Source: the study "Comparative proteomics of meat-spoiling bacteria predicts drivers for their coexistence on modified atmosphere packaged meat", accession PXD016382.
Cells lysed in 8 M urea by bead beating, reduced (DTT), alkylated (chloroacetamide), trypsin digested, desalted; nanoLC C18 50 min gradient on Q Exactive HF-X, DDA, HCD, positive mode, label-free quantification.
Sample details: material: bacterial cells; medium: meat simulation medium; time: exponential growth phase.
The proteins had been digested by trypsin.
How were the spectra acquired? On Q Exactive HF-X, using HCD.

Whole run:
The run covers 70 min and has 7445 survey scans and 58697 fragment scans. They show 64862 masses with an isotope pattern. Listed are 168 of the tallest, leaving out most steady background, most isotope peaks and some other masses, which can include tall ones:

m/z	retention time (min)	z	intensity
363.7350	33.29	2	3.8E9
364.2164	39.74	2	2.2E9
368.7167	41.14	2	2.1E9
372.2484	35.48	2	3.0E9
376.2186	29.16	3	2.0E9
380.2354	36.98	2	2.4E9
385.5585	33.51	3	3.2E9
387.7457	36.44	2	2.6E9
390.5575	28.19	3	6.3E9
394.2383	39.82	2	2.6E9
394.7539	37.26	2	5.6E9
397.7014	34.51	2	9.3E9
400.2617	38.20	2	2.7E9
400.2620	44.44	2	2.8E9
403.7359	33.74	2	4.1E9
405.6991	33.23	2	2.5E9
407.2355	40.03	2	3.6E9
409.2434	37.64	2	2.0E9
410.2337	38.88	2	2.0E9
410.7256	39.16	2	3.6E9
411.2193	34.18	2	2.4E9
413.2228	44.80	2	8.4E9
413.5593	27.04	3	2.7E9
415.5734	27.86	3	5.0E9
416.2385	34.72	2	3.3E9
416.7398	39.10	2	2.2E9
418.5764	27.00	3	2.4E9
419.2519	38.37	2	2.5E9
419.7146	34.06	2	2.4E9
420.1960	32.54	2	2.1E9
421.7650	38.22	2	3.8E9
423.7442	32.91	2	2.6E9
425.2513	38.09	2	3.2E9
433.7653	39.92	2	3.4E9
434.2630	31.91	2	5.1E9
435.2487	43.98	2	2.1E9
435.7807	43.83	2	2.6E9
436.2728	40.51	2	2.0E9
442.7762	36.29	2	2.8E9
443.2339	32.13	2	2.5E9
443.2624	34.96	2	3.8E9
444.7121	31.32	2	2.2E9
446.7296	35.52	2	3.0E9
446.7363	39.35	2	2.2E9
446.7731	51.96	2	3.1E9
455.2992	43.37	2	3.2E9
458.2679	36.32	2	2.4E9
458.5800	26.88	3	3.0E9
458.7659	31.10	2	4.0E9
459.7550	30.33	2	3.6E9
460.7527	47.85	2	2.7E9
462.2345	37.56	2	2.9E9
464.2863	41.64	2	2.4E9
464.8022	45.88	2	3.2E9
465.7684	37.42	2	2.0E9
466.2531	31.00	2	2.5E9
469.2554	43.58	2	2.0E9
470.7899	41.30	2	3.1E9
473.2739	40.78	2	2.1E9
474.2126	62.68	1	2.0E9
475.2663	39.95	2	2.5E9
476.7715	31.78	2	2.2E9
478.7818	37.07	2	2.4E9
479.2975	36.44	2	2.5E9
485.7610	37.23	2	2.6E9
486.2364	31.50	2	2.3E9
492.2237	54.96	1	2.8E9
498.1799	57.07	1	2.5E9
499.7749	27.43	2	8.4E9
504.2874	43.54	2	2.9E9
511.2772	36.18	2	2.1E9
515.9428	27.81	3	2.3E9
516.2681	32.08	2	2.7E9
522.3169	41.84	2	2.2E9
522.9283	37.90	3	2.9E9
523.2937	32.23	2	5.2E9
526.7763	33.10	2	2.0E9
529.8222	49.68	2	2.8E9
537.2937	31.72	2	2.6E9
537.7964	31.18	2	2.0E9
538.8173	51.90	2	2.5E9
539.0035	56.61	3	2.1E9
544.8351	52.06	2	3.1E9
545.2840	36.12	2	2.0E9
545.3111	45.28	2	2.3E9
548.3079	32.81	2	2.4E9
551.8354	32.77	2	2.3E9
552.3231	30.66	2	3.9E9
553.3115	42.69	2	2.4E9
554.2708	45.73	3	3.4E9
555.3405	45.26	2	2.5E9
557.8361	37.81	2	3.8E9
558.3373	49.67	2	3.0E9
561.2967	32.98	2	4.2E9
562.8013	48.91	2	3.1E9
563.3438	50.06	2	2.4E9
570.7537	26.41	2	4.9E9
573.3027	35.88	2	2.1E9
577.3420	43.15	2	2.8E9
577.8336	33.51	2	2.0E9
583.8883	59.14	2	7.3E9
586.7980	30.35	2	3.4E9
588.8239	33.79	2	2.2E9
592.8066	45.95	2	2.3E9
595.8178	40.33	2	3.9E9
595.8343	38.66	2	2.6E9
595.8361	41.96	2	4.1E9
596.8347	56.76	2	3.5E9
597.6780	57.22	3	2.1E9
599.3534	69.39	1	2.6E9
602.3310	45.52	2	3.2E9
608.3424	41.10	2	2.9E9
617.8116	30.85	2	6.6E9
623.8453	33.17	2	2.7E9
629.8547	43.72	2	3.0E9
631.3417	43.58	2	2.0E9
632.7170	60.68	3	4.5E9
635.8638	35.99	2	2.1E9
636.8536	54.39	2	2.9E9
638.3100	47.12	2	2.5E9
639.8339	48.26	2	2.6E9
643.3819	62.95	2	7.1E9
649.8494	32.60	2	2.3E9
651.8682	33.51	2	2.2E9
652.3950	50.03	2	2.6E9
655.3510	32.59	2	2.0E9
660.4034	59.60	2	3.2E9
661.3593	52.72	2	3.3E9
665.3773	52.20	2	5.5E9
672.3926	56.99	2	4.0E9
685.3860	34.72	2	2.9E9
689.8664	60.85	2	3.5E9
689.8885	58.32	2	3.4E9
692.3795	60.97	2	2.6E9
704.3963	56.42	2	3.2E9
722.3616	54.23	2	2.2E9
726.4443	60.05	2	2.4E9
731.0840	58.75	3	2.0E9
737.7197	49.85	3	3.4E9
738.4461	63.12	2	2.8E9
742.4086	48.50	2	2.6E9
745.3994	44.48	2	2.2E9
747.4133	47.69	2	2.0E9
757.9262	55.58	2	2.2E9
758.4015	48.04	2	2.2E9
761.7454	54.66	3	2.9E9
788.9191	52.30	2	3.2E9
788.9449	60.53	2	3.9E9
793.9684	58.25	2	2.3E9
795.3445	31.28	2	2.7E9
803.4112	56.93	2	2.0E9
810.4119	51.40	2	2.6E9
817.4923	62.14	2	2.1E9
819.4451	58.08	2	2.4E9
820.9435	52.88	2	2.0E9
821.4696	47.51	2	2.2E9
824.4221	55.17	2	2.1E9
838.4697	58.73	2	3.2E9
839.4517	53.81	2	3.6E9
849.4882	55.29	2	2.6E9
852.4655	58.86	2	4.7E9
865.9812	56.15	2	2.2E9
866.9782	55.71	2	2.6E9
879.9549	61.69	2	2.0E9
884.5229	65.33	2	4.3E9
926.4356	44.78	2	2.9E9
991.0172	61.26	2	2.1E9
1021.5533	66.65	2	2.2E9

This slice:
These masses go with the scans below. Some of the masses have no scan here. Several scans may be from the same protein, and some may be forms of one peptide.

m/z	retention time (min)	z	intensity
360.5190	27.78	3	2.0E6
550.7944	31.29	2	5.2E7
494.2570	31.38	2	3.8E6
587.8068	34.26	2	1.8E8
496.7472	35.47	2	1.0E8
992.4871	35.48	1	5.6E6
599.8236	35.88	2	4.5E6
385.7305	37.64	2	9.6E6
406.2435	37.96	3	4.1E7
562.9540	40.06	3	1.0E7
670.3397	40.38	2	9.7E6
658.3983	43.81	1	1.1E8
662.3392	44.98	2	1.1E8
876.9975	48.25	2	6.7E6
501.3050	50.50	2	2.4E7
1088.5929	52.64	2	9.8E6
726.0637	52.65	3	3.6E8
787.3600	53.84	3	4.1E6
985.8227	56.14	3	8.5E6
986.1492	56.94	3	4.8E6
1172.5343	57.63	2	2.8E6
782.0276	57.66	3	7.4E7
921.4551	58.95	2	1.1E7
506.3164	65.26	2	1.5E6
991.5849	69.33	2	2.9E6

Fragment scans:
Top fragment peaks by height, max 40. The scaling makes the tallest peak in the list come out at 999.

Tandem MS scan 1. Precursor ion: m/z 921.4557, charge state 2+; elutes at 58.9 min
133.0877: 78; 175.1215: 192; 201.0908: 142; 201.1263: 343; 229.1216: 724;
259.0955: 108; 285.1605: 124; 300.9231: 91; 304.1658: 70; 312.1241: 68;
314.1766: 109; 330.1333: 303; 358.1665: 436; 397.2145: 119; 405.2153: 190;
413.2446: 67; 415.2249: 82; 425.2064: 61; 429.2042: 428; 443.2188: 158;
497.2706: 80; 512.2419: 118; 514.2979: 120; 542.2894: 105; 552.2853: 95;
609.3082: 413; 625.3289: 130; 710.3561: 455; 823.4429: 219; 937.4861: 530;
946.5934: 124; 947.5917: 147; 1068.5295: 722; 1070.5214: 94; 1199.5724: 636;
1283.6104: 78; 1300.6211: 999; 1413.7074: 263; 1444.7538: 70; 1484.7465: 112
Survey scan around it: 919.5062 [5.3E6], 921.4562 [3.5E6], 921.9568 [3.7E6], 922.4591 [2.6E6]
Interpretation: VEEALTMMNLTGFTER
Estimated confidence: almost certain, 99%
Peaks accounted for: 1300.6211 y11+ | 229.1216 b2+ | 1068.5295 y9+ | 1199.5724 y10+ | 937.4861 y8+ | 710.3561 y6+ | 358.1665 b3+ | 429.2042 b4+ | 609.3082 y5+ | 201.1263 a2+ | 330.1333 int EEA | 1413.7074 y12+ | 823.4429 y7+ | 175.1215 y1+ | 405.2153 y3+ | 443.2188 int EEAL | 201.0908 int EA | 625.3289 b6-H2O+ | 514.2979 a5+ | 1484.7465 y13+ | 314.1766 int EAL | 259.0955 int EE | 542.2894 b5+ | 552.2853 y4+ | 415.2249 int EALT | 304.1658 y2+ | 312.1241 int EEA-H2O

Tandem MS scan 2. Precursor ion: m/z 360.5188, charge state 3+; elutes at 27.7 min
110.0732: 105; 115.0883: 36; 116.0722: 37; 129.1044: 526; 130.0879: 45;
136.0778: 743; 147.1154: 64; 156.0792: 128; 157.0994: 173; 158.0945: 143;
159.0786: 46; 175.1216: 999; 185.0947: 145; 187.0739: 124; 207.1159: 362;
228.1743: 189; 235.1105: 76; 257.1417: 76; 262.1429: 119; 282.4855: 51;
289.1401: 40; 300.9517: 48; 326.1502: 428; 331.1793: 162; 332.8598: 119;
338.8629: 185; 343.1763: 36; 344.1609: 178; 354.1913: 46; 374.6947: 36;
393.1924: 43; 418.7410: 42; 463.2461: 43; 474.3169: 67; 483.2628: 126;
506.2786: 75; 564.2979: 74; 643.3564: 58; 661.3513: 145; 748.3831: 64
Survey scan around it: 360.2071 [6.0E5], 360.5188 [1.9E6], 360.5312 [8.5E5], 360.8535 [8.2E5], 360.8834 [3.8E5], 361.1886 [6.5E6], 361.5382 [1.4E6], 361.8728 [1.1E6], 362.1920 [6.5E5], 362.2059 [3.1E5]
Interpretation: YAPSPTGHLH
Estimated confidence: highly likely, 95%
Peaks accounted for: 136.0778 Y immonium | 207.1159 a2+ | 331.1793 y6++ | 661.3513 y6+ | 156.0792 y1+ | 110.0732 H immonium | 235.1105 b2+ | 506.2786 int PTGHL | 564.2979 y5+ | 748.3831 y7+ | 282.4855 y8+++ | 463.2461 y4+ | 393.1924 int PTGH | 374.6947 y7++

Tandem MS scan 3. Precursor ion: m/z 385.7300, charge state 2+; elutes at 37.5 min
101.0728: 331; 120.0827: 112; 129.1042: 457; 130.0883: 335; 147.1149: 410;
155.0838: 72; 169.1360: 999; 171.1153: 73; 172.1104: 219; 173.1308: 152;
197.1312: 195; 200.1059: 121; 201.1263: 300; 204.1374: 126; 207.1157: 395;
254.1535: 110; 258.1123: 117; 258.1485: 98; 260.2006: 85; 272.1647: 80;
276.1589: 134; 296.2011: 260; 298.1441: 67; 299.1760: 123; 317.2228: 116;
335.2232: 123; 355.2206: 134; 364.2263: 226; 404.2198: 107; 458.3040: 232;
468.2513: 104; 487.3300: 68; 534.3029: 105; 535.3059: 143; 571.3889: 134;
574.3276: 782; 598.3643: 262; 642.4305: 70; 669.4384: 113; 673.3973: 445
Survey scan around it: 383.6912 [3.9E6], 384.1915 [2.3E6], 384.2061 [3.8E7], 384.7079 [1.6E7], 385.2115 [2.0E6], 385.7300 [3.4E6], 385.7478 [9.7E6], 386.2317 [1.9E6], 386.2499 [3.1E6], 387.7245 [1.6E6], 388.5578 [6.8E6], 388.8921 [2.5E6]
Interpretation: PVGIQEK
Estimated confidence: almost certain, 99%
Peaks accounted for: 169.1360 a2+ | 574.3276 y5+ | 129.1042 y1-H2O+ | 673.3973 y6+ | 147.1149 y1+ | 130.0883 y1-NH3+ | 101.0728 Q immonium | 197.1312 b2+ | 276.1589 y2+ | 299.1760 int GIQ | 258.1123 int QE | 254.1535 b3+ | 404.2198 y3+ | 258.1485 y2-H2O+ | 171.1153 int GI

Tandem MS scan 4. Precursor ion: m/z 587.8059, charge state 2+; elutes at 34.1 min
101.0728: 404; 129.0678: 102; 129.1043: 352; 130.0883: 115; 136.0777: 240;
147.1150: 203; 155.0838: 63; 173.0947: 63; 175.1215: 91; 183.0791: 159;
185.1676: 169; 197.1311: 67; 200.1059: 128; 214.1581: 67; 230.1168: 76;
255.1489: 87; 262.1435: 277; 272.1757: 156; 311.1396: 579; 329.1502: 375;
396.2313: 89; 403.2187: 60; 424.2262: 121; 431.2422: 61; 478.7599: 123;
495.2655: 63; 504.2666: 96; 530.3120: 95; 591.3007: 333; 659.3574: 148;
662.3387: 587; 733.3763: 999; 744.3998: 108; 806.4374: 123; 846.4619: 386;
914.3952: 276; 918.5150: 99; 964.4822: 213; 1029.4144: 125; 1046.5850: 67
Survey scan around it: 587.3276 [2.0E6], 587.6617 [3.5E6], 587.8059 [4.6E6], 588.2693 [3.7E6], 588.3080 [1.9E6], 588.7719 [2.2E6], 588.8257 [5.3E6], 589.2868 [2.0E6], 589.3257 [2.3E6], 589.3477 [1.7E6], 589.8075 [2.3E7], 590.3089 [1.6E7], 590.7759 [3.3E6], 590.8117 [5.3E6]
Interpretation: EAQIAASTMPR
Estimated confidence: almost certain, 99%
Peaks accounted for: 733.3763 y7+ | 662.3387 y6+ | 311.1396 b3-H2O+ | 101.0728 Q immonium | 846.4619 y8+ | 329.1502 b3+ | 591.3007 y5+ | 183.0791 b2-H2O+ | 272.1757 y2+ | 200.1059 int AQ | 478.7599 y9-H2O++ | 424.2262 b4-H2O+ | 504.2666 y4+ | 175.1215 y1+ | 255.1489 y2-NH3+ | 230.1168 int AAS | 495.2655 b5-H2O+ | 173.0947 a2+ | 403.2187 y3+

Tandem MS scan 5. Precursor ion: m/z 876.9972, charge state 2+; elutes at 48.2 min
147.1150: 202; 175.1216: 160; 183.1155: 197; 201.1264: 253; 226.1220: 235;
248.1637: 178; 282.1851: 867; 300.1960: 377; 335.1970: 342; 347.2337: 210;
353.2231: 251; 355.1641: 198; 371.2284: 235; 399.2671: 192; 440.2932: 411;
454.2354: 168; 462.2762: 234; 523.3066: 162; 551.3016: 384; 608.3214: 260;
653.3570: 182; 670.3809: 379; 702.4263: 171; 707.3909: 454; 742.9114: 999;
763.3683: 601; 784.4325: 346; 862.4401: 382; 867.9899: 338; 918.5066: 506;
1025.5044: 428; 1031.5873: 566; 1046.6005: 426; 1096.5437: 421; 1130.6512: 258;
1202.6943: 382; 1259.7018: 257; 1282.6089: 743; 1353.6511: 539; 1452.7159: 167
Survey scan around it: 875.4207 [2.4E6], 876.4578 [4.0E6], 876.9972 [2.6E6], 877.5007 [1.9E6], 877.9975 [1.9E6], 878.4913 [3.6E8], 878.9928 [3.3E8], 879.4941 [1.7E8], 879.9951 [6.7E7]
Interpretation: VSGGLHGVGASVVNALSTK
Estimated confidence: highly likely, 90%
Peaks accounted for: 707.3909 b8+ | 1046.6005 y11+ | 551.3016 b6+ | 1202.6943 y13+ | 670.3809 y14++ | 335.1970 y3+ | 867.9899 p-H2O++ | 608.3214 b7+ | 226.1220 b3-H2O+ | 147.1150 y1+ | 653.3570 b15++ | 248.1637 y2+ | 523.3066 a6+
Probable second peptide in the scan: VTVVAGEAYVGEDSSIR, 2+, precursor 876.46. Ions: 175.1216 y1+ | 201.1264 b2+ | 300.1960 b3+ | 399.2671 b4+ | 462.2762 y4+ | 763.3683 y7+ | 862.4401 y8+ | 1025.5044 y9+ | 1096.5437 y10+ | 1282.6089 y12+ | 1353.6511 y13+ | 1452.7159 y14+

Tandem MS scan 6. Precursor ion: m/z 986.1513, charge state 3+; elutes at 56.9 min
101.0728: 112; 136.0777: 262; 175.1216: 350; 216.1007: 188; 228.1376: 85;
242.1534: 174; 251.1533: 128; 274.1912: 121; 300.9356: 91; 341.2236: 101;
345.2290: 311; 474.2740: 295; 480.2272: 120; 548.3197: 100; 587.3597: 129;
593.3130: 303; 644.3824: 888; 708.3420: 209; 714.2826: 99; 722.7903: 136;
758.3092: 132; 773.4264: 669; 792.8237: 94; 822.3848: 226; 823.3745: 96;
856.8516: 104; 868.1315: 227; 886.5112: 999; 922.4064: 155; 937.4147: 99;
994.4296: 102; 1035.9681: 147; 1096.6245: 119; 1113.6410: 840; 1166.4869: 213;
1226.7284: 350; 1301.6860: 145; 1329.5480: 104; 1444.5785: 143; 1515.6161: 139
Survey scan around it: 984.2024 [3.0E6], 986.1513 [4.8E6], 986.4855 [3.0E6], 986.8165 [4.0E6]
Interpretation: HLNDIDNN(+0.98)GGDYDASQIQVLEGLEAVR
Estimated confidence: highly likely, 85%
Other possibilities: HLNDIDN(+0.98)NGGDYDASQIQVLEGLEAVR (less likely, 15%)
The fragments leave the site open.
Peaks accounted for (top candidate): 886.5112 y8+ | 644.3824 y6+ | 1113.6410 y10+ | 773.4264 y7+ | 175.1216 y1+ | 1226.7284 y11+ | 345.2290 y3+ | 593.3130 b5+ | 474.2740 y4+ | 136.0777 Y immonium | 822.3848 b7+ | 1166.4869 b11+ | 708.3420 b6+ | 216.1007 int SQ | 242.1534 int QI | 922.4064 b17++ | 1035.9681 b19++ | 1444.5785 b13+ | 1515.6161 b14+ | 722.7903 b13++ | 758.3092 b14++ | 587.3597 y5+ | 251.1533 b2+ | 274.1912 y2+ | 480.2272 b4+ | 1096.6245 y10-NH3+ | 101.0728 Q immonium | 856.8516 b16-H2O++ | 1329.5480 b12+ | 994.4296 b9+ | 341.2236 int IQV | 548.3197 y10-H2O++ | 714.2826 b13-NH3++ | 937.4147 b8+ | 792.8237 b15-H2O++ | 228.1376 int LN

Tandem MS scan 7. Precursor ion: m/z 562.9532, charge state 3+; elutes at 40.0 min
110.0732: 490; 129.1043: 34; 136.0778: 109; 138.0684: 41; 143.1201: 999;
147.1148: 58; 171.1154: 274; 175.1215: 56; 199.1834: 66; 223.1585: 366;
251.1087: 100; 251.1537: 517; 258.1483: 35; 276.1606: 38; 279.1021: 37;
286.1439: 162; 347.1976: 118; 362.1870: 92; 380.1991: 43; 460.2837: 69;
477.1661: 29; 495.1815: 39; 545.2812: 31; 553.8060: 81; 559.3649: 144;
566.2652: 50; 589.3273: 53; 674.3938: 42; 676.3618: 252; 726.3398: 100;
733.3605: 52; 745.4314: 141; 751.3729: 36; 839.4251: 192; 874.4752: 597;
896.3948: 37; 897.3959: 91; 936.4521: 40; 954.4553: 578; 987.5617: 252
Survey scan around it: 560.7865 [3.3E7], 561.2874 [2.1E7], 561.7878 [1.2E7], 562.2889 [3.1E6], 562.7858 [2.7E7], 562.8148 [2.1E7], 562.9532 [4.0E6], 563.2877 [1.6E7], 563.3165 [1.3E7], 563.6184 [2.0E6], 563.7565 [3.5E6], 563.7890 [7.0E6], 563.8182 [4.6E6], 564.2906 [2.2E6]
Interpretation: ELLHEEPIYTEGEK
Estimated confidence: highly likely, 90%
Peaks accounted for: 110.0732 H immonium | 839.4251 y7+ | 136.0778 Y immonium | 726.3398 y6+ | 147.1148 y1+ | 733.3605 b6-H2O+ | 276.1606 y2+ | 751.3729 b6+ | 258.1483 y2-H2O+ | 129.1043 y1-H2O+
Probable second peptide in the scan: HLEADLASIR, 2+, precursor 562.81. Ions: 175.1215 y1+ | 251.1537 b2+ | 380.1991 b3+ | 559.3649 y5+ | 566.2652 b5+ | 674.3938 y6+ | 745.4314 y7+ | 874.4752 y8+ | 987.5617 y9+

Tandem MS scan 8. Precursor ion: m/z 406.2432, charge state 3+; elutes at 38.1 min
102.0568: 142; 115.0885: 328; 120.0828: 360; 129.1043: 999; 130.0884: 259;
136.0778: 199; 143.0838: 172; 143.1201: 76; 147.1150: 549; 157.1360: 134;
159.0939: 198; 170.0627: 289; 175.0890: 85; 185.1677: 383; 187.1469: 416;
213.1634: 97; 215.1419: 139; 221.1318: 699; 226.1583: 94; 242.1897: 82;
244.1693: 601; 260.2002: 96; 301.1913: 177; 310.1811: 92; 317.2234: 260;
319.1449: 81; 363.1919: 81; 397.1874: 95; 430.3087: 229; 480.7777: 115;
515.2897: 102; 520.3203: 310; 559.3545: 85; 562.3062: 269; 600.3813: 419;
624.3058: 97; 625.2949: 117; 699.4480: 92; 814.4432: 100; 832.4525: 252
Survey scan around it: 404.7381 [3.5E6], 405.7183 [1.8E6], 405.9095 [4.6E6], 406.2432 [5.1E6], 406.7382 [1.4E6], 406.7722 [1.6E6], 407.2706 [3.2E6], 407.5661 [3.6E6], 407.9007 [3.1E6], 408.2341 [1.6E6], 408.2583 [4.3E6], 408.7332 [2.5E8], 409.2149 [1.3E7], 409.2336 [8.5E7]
Interpretation: KSGLEISSLPGK as its M+1 isotope
Estimated confidence: about even, 40%
Other possibilities: anything else (about even, 60%)
Peaks accounted for: 147.1150 y1+ | 130.0884 y1-NH3+ | 301.1913 y3+ | 515.2897 b5+

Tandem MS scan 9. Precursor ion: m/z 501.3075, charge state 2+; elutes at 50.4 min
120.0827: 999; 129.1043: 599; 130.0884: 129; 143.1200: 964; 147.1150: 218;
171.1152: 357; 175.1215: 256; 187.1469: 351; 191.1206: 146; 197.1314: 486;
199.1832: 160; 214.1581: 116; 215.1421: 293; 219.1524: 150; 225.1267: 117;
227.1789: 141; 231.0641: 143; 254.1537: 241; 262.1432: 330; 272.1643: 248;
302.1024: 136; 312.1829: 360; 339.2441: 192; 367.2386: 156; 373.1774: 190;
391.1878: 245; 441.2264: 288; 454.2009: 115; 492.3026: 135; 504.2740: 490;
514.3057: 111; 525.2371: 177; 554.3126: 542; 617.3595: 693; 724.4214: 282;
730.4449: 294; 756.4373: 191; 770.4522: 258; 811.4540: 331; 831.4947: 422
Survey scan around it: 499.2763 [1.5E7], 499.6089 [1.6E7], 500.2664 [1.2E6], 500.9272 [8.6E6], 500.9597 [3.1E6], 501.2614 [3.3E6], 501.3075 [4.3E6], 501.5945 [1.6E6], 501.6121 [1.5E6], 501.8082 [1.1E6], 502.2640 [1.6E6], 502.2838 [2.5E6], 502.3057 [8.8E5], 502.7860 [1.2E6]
Interpretation: GLTLIIEDK
Estimated confidence: almost certain, 99%
Peaks accounted for: 143.1200 a2+ | 617.3595 y5+ | 129.1043 y1-H2O+ | 504.2740 y4+ | 197.1314 int LT-H2O | 831.4947 y7+ | 171.1152 b2+ | 187.1469 int LT-CO | 262.1432 y2+ | 730.4449 y6+ | 215.1421 int LT | 272.1643 b3+ | 391.1878 y3+ | 254.1537 b3-H2O+ | 147.1150 y1+ | 373.1774 y3-H2O+ | 199.1832 int LI-CO | 367.2386 b4-H2O+ | 227.1789 int LI | 492.3026 p-H2O++ | 130.0884 y1-NH3+
Probable second peptide in the scan: QLDDAFSGIIEHR, 3+, precursor 500.93. Ions: 175.1215 y1+ | 312.1829 y2+ | 441.2264 y3+ | 554.3126 y4+ | 724.4214 y6+ | 811.4540 y7+

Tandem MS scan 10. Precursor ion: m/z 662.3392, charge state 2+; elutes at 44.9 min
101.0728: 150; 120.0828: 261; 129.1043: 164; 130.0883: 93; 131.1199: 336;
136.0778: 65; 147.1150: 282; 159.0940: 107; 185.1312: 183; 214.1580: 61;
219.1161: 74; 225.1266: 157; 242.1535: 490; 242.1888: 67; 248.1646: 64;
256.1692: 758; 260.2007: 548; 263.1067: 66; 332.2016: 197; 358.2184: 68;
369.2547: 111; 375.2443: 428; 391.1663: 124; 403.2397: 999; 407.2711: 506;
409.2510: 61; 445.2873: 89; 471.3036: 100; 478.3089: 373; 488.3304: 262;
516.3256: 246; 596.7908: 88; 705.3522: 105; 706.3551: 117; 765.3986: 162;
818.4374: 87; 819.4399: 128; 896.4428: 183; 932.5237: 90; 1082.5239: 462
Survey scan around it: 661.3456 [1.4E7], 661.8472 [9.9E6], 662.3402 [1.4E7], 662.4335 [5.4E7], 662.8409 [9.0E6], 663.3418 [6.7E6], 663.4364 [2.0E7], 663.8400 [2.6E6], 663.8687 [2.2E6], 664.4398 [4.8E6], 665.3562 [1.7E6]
Interpretation: LQWMNNQYVK
Estimated confidence: almost certain, 99%
Peaks accounted for: 242.1535 b2+ | 1082.5239 y8+ | 147.1150 y1+ | 896.4428 y7+ | 129.1043 y1-H2O+ | 765.3986 y6+ | 225.1266 b2-NH3+ | 101.0728 Q immonium | 159.0940 W immonium | 130.0883 y1-NH3+ | 136.0778 Y immonium | 214.1580 a2+ | 409.2510 y3+

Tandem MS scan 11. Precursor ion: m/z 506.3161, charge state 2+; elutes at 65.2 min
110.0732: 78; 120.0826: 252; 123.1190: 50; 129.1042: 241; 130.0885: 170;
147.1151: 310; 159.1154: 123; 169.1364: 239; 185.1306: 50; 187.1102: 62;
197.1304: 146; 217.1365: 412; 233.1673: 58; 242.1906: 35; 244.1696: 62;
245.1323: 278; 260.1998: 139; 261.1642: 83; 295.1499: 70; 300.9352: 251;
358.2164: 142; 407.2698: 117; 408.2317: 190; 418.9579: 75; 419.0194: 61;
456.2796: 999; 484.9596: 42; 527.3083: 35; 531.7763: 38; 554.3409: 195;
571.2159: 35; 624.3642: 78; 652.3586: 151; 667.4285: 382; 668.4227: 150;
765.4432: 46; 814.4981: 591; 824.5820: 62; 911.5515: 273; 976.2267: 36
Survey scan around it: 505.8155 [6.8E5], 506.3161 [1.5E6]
Interpretation: VPFLFFIK as its M+1 isotope
Estimated confidence: almost certain, 99%
Peaks accounted for: 456.2796 y7++ | 814.4981 y6+ | 217.1365 int PF-CO | 667.4285 y5+ | 147.1151 y1+ | 245.1323 int PF | 911.5515 y7+ | 120.0826 F immonium | 129.1042 y1-H2O+ | 169.1364 a2+ | 554.3409 y4+ | 408.2317 int FLF | 130.0885 y1-NH3+ | 652.3586 int PFLFF | 197.1304 b2+ | 358.2164 int PFL | 260.1998 y2+ | 407.2698 y3+ | 261.1642 int FL | 295.1499 int FF | 233.1673 int FL-CO | 765.4432 int PFLFFI | 242.1906 y2-H2O+

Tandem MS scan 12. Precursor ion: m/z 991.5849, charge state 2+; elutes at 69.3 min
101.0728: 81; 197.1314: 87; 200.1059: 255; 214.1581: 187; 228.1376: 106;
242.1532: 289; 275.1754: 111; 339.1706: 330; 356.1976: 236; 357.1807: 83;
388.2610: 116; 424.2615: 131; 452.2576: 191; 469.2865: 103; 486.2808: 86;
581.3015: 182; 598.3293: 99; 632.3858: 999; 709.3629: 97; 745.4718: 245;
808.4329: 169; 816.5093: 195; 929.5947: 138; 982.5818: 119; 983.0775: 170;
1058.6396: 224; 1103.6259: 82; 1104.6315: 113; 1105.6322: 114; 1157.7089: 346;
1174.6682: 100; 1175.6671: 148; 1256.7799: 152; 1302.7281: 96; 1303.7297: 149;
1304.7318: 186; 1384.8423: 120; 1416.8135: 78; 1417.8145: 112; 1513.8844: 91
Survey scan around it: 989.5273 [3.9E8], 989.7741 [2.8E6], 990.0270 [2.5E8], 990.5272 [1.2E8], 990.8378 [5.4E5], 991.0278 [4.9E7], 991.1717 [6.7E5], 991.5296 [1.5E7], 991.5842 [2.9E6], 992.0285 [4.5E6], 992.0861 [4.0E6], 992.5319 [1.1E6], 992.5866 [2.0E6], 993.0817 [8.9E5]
Interpretation: QLNLEQVVELALPFLQK
Estimated confidence: almost certain, 99%
Peaks accounted for: 632.3858 y5+ | 1157.7089 y10+ | 339.1706 b3-NH3+ | 242.1532 b2+ | 745.4718 y6+ | 356.1976 b3+ | 1058.6396 y9+ | 816.5093 y7+ | 452.2576 b4-NH3+ | 214.1581 a2+ | 581.3015 b5-NH3+ | 983.0775 p-NH3++ | 808.4329 b7-NH3+ | 1256.7799 y11+ | 929.5947 y8+ | 1384.8423 y12+ | 982.5818 p-H2O++ | 388.2610 y3+ | 275.1754 y2+ | 228.1376 int LN | 469.2865 b4+ | 598.3293 b5+ | 709.3629 b6-NH3+ | 1513.8844 y13+ | 486.2808 int PFLQ | 357.1807 int NLE | 101.0728 a1+

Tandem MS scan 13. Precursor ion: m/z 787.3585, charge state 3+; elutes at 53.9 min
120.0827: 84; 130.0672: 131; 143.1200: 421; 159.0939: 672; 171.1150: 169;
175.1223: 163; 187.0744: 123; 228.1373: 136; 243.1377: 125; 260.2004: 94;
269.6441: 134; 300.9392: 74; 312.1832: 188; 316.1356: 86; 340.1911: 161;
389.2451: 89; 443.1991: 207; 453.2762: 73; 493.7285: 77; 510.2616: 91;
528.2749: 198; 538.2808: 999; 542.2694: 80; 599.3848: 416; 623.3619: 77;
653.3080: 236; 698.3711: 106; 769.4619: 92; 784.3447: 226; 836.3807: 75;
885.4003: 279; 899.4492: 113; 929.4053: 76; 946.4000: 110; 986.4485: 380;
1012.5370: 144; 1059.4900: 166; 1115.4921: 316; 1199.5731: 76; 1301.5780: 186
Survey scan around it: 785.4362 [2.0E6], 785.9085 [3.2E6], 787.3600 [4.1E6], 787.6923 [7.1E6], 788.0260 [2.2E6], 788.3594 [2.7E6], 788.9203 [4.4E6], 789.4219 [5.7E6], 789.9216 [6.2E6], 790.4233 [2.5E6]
Interpretation: GLGEM(+15.99)NAEQLWETTMDPEHR
Estimated confidence: almost certain, 99%
Peaks accounted for: 538.2808 y4+ | 159.0939 W immonium | 143.1200 a2+ | 986.4485 y8+ | 1115.4921 y9+ | 885.4003 y7+ | 653.3080 y5+ | 784.3447 y6+ | 443.1991 y7++ | 312.1832 y2+ | 1301.5780 y10+ | 171.1150 b2+ | 1059.4900 b10+ | 175.1223 y1+ | 228.1373 b3+ | 269.6441 y4++ | 187.0744 int GE | 946.4000 b9+ | 316.1356 int WE | 493.7285 y8++ | 836.3807 y13++

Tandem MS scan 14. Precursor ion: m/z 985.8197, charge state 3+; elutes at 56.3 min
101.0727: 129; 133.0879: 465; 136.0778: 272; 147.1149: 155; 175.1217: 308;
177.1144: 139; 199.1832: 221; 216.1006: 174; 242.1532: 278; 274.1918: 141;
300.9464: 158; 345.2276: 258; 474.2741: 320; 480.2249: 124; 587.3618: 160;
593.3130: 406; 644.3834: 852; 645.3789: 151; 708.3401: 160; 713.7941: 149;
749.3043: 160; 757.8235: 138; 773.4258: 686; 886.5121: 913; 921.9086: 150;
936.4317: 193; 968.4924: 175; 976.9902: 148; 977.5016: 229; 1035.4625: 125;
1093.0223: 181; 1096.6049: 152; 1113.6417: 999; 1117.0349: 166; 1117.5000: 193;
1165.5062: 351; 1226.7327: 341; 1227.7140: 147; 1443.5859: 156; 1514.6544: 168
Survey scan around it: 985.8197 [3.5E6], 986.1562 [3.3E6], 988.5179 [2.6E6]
Relative to scan 6, this peptide measures about 0.99 Da lighter. Recurring here: scan 6's y3+, y4+, y5+, y6+, y7+, y8+, y10+ and y11+. Moved by the same mass, divided by the ion's charge: that scan's b8+ to 936.4317, b11+ to 1165.5062, b13+ to 1443.5859, b14+ to 1514.6544, b14++ to 757.8235.
Interpretation: HLNDIDNNGGDYDASQIQVLEGLEAVR
Estimated confidence: almost certain, 99%
Peaks accounted for: 1113.6417 y10+ | 886.5121 y8+ | 644.3834 y6+ | 773.4258 y7+ | 593.3130 b5+ | 1165.5062 b11+ | 1226.7327 y11+ | 474.2741 y4+ | 175.1217 y1+ | 242.1532 int QI | 136.0778 Y immonium | 345.2276 y3+ | 936.4317 b8+ | 216.1006 int SQ | 1514.6544 b14+ | 587.3618 y5+ | 749.3043 b14-NH3++ | 708.3401 b6+ | 1443.5859 b13+ | 1096.6049 y10-NH3+ | 921.9086 b17++ | 713.7941 b13-NH3++ | 274.1918 y2+ | 757.8235 b14++ | 101.0727 Q immonium | 480.2249 b4+

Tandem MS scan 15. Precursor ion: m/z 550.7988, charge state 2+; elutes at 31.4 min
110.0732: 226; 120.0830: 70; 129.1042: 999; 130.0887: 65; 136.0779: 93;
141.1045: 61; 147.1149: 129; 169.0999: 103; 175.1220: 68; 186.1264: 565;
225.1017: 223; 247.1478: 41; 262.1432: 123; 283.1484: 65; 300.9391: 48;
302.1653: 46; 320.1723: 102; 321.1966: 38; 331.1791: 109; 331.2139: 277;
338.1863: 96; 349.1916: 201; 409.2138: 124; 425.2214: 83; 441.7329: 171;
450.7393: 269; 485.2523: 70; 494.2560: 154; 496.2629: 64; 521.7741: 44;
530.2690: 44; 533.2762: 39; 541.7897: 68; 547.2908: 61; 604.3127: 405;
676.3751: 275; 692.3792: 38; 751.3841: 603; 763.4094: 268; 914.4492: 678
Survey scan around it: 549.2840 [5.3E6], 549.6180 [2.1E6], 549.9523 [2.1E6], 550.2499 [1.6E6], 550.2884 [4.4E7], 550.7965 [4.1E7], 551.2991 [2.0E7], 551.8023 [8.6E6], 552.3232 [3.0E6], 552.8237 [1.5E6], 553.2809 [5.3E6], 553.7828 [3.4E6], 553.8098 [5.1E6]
Interpretation: LSHSPAVFDK
Estimated confidence: almost certain, 99%
Peaks accounted for: 129.1042 y1-H2O+ | 676.3751 y6+ | 450.7393 y8++ | 763.4094 y7+ | 110.0732 H immonium | 441.7329 y8-H2O++ | 494.2560 y9++ | 147.1149 y1+ | 409.2138 y3+ | 262.1432 y2+ | 320.1723 b3-H2O+ | 338.1863 b3+ | 425.2214 b4+ | 120.0830 F immonium | 485.2523 y9-H2O++ | 541.7897 p-H2O++ | 130.0887 y1-NH3+ | 530.2690 int PAVFD | 692.3792 b7+

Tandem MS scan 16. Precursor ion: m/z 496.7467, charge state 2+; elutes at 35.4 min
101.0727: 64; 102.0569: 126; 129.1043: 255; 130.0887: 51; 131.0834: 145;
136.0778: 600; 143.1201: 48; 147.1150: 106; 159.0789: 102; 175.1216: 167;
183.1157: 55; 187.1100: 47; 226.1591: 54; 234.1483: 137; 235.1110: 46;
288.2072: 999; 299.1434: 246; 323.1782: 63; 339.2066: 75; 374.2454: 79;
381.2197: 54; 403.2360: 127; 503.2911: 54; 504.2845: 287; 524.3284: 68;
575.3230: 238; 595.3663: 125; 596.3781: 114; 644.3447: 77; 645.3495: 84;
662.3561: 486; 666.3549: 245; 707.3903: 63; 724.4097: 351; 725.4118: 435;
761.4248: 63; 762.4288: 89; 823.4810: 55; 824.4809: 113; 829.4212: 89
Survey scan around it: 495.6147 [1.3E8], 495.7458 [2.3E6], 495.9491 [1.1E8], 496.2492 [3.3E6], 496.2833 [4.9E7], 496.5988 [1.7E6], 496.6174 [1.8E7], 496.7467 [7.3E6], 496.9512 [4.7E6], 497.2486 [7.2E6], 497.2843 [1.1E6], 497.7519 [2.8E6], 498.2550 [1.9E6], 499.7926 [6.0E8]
Interpretation: YYYEGGIK
Estimated confidence: almost certain, 99%
Peaks accounted for: 136.0778 Y immonium | 129.1043 y1-H2O+ | 299.1434 a2+ | 666.3549 y6+ | 102.0569 E immonium | 147.1150 y1+ | 829.4212 y7+ | 374.2454 y4+ | 503.2911 y5+ | 130.0887 y1-NH3+
Probable second peptide in the scan: KPLQGAEVSATDLR, 3+, precursor 495.61. Ions: 175.1216 y1+ | 226.1591 b2+ | 288.2072 y2+ | 403.2360 y3+ | 504.2845 y4+ | 524.3284 b5+ | 575.3230 y5+ | 595.3663 b6+ | 662.3561 y6+ | 724.4097 b7+ | 761.4248 y7+ | 823.4810 b8+

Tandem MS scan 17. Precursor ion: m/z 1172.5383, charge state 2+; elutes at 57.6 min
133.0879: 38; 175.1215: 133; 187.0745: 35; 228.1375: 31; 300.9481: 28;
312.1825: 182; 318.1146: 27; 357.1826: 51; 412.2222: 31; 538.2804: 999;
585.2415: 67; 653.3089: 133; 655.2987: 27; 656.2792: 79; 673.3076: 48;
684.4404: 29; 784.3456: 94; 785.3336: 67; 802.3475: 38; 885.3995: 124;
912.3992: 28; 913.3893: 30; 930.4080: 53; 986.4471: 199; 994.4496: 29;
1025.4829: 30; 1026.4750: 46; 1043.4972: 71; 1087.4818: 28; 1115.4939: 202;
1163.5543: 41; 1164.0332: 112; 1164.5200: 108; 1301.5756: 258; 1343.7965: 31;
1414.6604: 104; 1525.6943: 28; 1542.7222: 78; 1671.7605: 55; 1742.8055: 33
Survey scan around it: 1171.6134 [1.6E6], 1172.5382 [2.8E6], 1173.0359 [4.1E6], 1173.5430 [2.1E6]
Compared with scan 13, this peptide measures about 15.99 Da lighter. The peaks in common include that scan's y2+, y4+, y5+, y6+, y7+, y8+, y9+ and y10+. Shifted by that mass: that scan's b9+ to 930.4080, b10+ to 1043.4972.
Interpretation: GLGEMNAEQLWETTMDPEHR
Estimated confidence: almost certain, 99%
Peaks accounted for: 538.2804 y4+ | 1301.5756 y10+ | 1115.4939 y9+ | 986.4471 y8+ | 312.1825 y2+ | 653.3089 y5+ | 175.1215 y1+ | 885.3995 y7+ | 1164.0332 p-NH3++ | 1414.6604 y11+ | 784.3456 y6+ | 656.2792 b7-NH3+ | 1542.7222 y12+ | 1043.4972 b10+ | 585.2415 b6-NH3+ | 1671.7605 y13+ | 930.4080 b9+ | 357.1826 b4+ | 673.3076 b7+ | 1026.4750 b10-NH3+ | 802.3475 b8+ | 187.0745 int GE | 1742.8055 y14+ | 228.1375 b3+ | 913.3893 b9-NH3+ | 1025.4829 b10-H2O+ | 994.4496 y16++ | 1525.6943 y12-NH3+ | 912.3992 b9-H2O+ | 1087.4818 y18++ | 318.1146 int GEM | 655.2987 b7-H2O+

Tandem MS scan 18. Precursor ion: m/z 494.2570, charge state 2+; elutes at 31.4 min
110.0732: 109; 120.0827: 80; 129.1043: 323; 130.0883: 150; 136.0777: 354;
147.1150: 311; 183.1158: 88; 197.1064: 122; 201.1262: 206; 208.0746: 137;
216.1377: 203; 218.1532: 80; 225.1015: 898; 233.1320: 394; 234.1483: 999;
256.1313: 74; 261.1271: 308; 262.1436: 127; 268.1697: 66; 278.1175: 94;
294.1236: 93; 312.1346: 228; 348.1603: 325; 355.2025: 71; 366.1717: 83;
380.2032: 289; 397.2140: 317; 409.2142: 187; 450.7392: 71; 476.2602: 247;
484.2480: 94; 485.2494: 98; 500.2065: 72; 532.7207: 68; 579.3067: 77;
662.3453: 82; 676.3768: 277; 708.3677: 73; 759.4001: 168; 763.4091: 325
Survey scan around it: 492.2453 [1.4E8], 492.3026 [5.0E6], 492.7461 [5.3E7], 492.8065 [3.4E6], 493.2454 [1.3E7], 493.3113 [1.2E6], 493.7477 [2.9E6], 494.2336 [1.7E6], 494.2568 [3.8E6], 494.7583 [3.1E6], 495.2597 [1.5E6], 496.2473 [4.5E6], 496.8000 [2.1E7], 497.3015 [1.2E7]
Compared with scan 15, the neutral mass is about 113.08 Da lighter. Shared peaks include that scan's y1+, y2+, y3+, y6+, y7+ and y8++. Shifted by that mass: scan 15's b3+ to 225.1015 (b2+ here), b4+ to 312.1346 (b3+ here).
Interpretation: SHSPAVFDK
Estimated confidence: almost certain, 99%
Peaks accounted for: 225.1015 b2+ | 763.4091 y7+ | 129.1043 y1-H2O+ | 147.1150 y1+ | 676.3768 y6+ | 312.1346 b3+ | 409.2142 y3+ | 130.0883 y1-NH3+ | 262.1436 y2+ | 197.1064 a2+ | 110.0732 H immonium | 485.2494 p-H2O++ | 294.1236 b3-H2O+ | 120.0827 F immonium | 256.1313 int SPA | 355.2025 int SPAV | 450.7392 y8++ | 268.1697 int PAV

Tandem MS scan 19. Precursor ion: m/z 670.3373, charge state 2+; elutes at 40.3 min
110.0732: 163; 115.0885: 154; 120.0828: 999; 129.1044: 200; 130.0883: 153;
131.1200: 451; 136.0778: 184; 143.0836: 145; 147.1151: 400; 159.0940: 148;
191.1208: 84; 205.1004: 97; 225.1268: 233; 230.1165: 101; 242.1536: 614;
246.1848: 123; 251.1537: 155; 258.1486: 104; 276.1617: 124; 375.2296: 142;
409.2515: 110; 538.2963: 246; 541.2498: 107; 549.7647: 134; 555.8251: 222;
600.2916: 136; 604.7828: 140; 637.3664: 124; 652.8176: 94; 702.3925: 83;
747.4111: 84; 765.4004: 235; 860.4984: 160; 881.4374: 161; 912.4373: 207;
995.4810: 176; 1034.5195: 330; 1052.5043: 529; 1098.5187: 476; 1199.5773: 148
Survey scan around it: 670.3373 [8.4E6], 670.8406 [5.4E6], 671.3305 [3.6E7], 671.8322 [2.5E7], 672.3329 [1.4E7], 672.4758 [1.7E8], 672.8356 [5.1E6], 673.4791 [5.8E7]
Against scan 10, this peptide measures about 16.00 Da heavier. Shared peaks include that scan's b2+, y1+, y3+ and y6+. Moved by the same mass: that scan's y7+ to 912.4373, y8+ to 1098.5187.
Interpretation: LQWM(+15.99)NNQYVK
Estimated confidence: almost certain, 99%
Peaks accounted for: 242.1536 b2+ | 1098.5187 y8+ | 147.1151 y1+ | 1034.5195 y8-CH4SO+ | 765.4004 y6+ | 225.1268 b2-NH3+ | 912.4373 y7+ | 129.1044 y1-H2O+ | 136.0778 Y immonium | 130.0883 y1-NH3+ | 159.0940 W immonium | 549.7647 y8++ | 246.1848 y2+ | 409.2515 y3+ | 541.2498 y8-NH3++
Probable second peptide in the scan: AAFGNDEVYVEK, 2+, precursor 671.33. Ions: 143.0836 b2+ | 276.1617 y2+ | 375.2296 y3+ | 538.2963 y4+ | 637.3664 y5+ | 881.4374 y7+ | 995.4810 y8+ | 1052.5043 y9+ | 1199.5773 y10+

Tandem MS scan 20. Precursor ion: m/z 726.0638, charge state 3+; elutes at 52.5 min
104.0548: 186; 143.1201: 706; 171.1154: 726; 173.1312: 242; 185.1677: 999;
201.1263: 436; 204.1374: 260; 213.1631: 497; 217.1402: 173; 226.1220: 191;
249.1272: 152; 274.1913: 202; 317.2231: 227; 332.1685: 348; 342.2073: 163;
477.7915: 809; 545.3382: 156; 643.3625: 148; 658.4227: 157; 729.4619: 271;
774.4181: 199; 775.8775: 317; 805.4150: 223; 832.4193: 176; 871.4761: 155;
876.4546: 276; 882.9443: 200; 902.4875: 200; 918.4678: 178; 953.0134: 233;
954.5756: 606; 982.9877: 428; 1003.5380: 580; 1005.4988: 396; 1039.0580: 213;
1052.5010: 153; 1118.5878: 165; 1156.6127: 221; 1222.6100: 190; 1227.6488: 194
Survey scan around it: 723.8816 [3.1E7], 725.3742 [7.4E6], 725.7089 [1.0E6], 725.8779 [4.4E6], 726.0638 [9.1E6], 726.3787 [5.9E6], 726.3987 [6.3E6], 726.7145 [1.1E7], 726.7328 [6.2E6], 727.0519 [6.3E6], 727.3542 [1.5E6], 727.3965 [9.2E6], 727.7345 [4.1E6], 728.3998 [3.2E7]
Interpretation: VATTGQMHGPELPQAIEVLGK
Estimated confidence: almost certain, 99%
Peaks accounted for: 185.1677 int VL-CO | 477.7915 y9++ | 171.1154 b2+ | 143.1201 a2+ | 954.5756 y9+ | 1003.5380 y19++ | 213.1631 int VL | 729.4619 y7+ | 204.1374 y2+ | 953.0134 y18++ | 317.2231 y3+ | 1039.0580 y20++ | 902.4875 y17++ | 226.1220 int PQ | 1222.6100 b12+ | 104.0548 M immonium | 342.2073 int IEV | 658.4227 y6+ | 545.3382 y5+
Probable second peptide in the scan: SLMIEASSIEDVR, 2+, precursor 725.38. Ions: 201.1263 b2+ | 274.1913 y2+ | 332.1685 b3+ | 805.4150 y7+ | 876.4546 y8+ | 1005.4988 y9+ | 1118.5878 y10+

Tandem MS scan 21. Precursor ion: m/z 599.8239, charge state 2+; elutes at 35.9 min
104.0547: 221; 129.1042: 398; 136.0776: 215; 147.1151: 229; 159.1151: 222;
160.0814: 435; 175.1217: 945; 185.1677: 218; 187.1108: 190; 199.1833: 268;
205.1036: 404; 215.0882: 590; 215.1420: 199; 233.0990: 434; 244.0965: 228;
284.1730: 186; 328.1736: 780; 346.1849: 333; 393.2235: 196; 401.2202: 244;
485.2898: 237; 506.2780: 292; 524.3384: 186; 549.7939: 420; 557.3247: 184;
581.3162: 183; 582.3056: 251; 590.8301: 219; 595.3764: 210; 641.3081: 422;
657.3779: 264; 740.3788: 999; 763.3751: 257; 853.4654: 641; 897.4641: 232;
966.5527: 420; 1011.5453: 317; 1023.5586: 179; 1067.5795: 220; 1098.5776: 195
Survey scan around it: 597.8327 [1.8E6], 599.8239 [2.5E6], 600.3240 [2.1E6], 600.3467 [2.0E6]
Interpretation: MTLIVNDQHK
Estimated confidence: almost certain, 99%
Peaks accounted for: 740.3788 y6+ | 328.1736 b3-H2O+ | 853.4654 y7+ | 215.0882 b2-H2O+ | 233.0990 b2+ | 641.3081 y5+ | 966.5527 y8+ | 205.1036 a2+ | 129.1042 y1-H2O+ | 346.1849 b3+ | 897.4641 b8-H2O+ | 147.1151 y1+ | 244.0965 int DQ | 104.0547 M immonium | 215.1420 int TL | 284.1730 y2+

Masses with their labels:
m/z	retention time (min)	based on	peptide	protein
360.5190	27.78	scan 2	YAPSPTGHLH	gltX
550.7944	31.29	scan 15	LSHSPAVFDK	gltX
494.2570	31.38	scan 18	SHSPAVFDK	gltX
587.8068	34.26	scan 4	EAQIAASTMPR	gltX
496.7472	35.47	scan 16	YYYEGGIK	gyrB
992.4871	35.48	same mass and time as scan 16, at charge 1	YYYEGGIK	gyrB
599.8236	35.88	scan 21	MTLIVNDQHK	gltX
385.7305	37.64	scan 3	PVGIQEK	gyrB
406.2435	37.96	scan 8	KSGLEISSLPGK as its M+1 isotope (only a guess)	gyrB, if the peptide is right
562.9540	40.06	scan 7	ELLHEEPIYTEGEK	gyrB
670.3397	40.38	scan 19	LQWM(+15.99)NNQYVK	gltX
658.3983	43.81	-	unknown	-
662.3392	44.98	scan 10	LQWMNNQYVK	gltX
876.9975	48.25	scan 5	VSGGLHGVGASVVNALSTK	gyrB
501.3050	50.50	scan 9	GLTLIIEDK	gyrB
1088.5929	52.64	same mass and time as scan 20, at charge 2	VATTGQMHGPELPQAIEVLGK	gltX
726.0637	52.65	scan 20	VATTGQMHGPELPQAIEVLGK	gltX
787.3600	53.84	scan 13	GLGEM(+15.99)NAEQLWETTMDPEHR	gyrB
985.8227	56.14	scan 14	HLNDIDNNGGDYDASQIQVLEGLEAVR	gyrB
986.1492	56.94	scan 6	HLNDIDNN(+0.98)GGDYDASQIQVLEGLEAVR (site uncertain)	gyrB
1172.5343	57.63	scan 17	GLGEMNAEQLWETTMDPEHR	gyrB
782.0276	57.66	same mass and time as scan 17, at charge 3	GLGEMNAEQLWETTMDPEHR	gyrB
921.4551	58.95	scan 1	VEEALTMMNLTGFTER	potA
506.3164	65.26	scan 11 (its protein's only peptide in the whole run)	VPFLFFIK as its M+1 isotope	ecfT (rests on one peptide)
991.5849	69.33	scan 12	QLNLEQVVELALPFLQK	gltX

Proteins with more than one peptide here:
- Scans 2, 4, 10, 12, 15, 18, 19, 20 and 21: 8 peptides of Glutamate--tRNA ligase (gltX, A0A1D2LJ95). These scans cover residues 9-18, 123-133, 245-254, 312-321, 324-350 and 458-478 of its 489 residues.
- Scans 3, 5, 6, 7, 9, 13, 14, 16 and 17: 7 peptides of DNA gyrase subunit B (gyrB, A0A1D2L125). These scans cover residues 5-31, 89-95, 121-139, 210-218, 228-235, 246-259 and 583-602 of its 646 residues. Scan 8 may belong here too.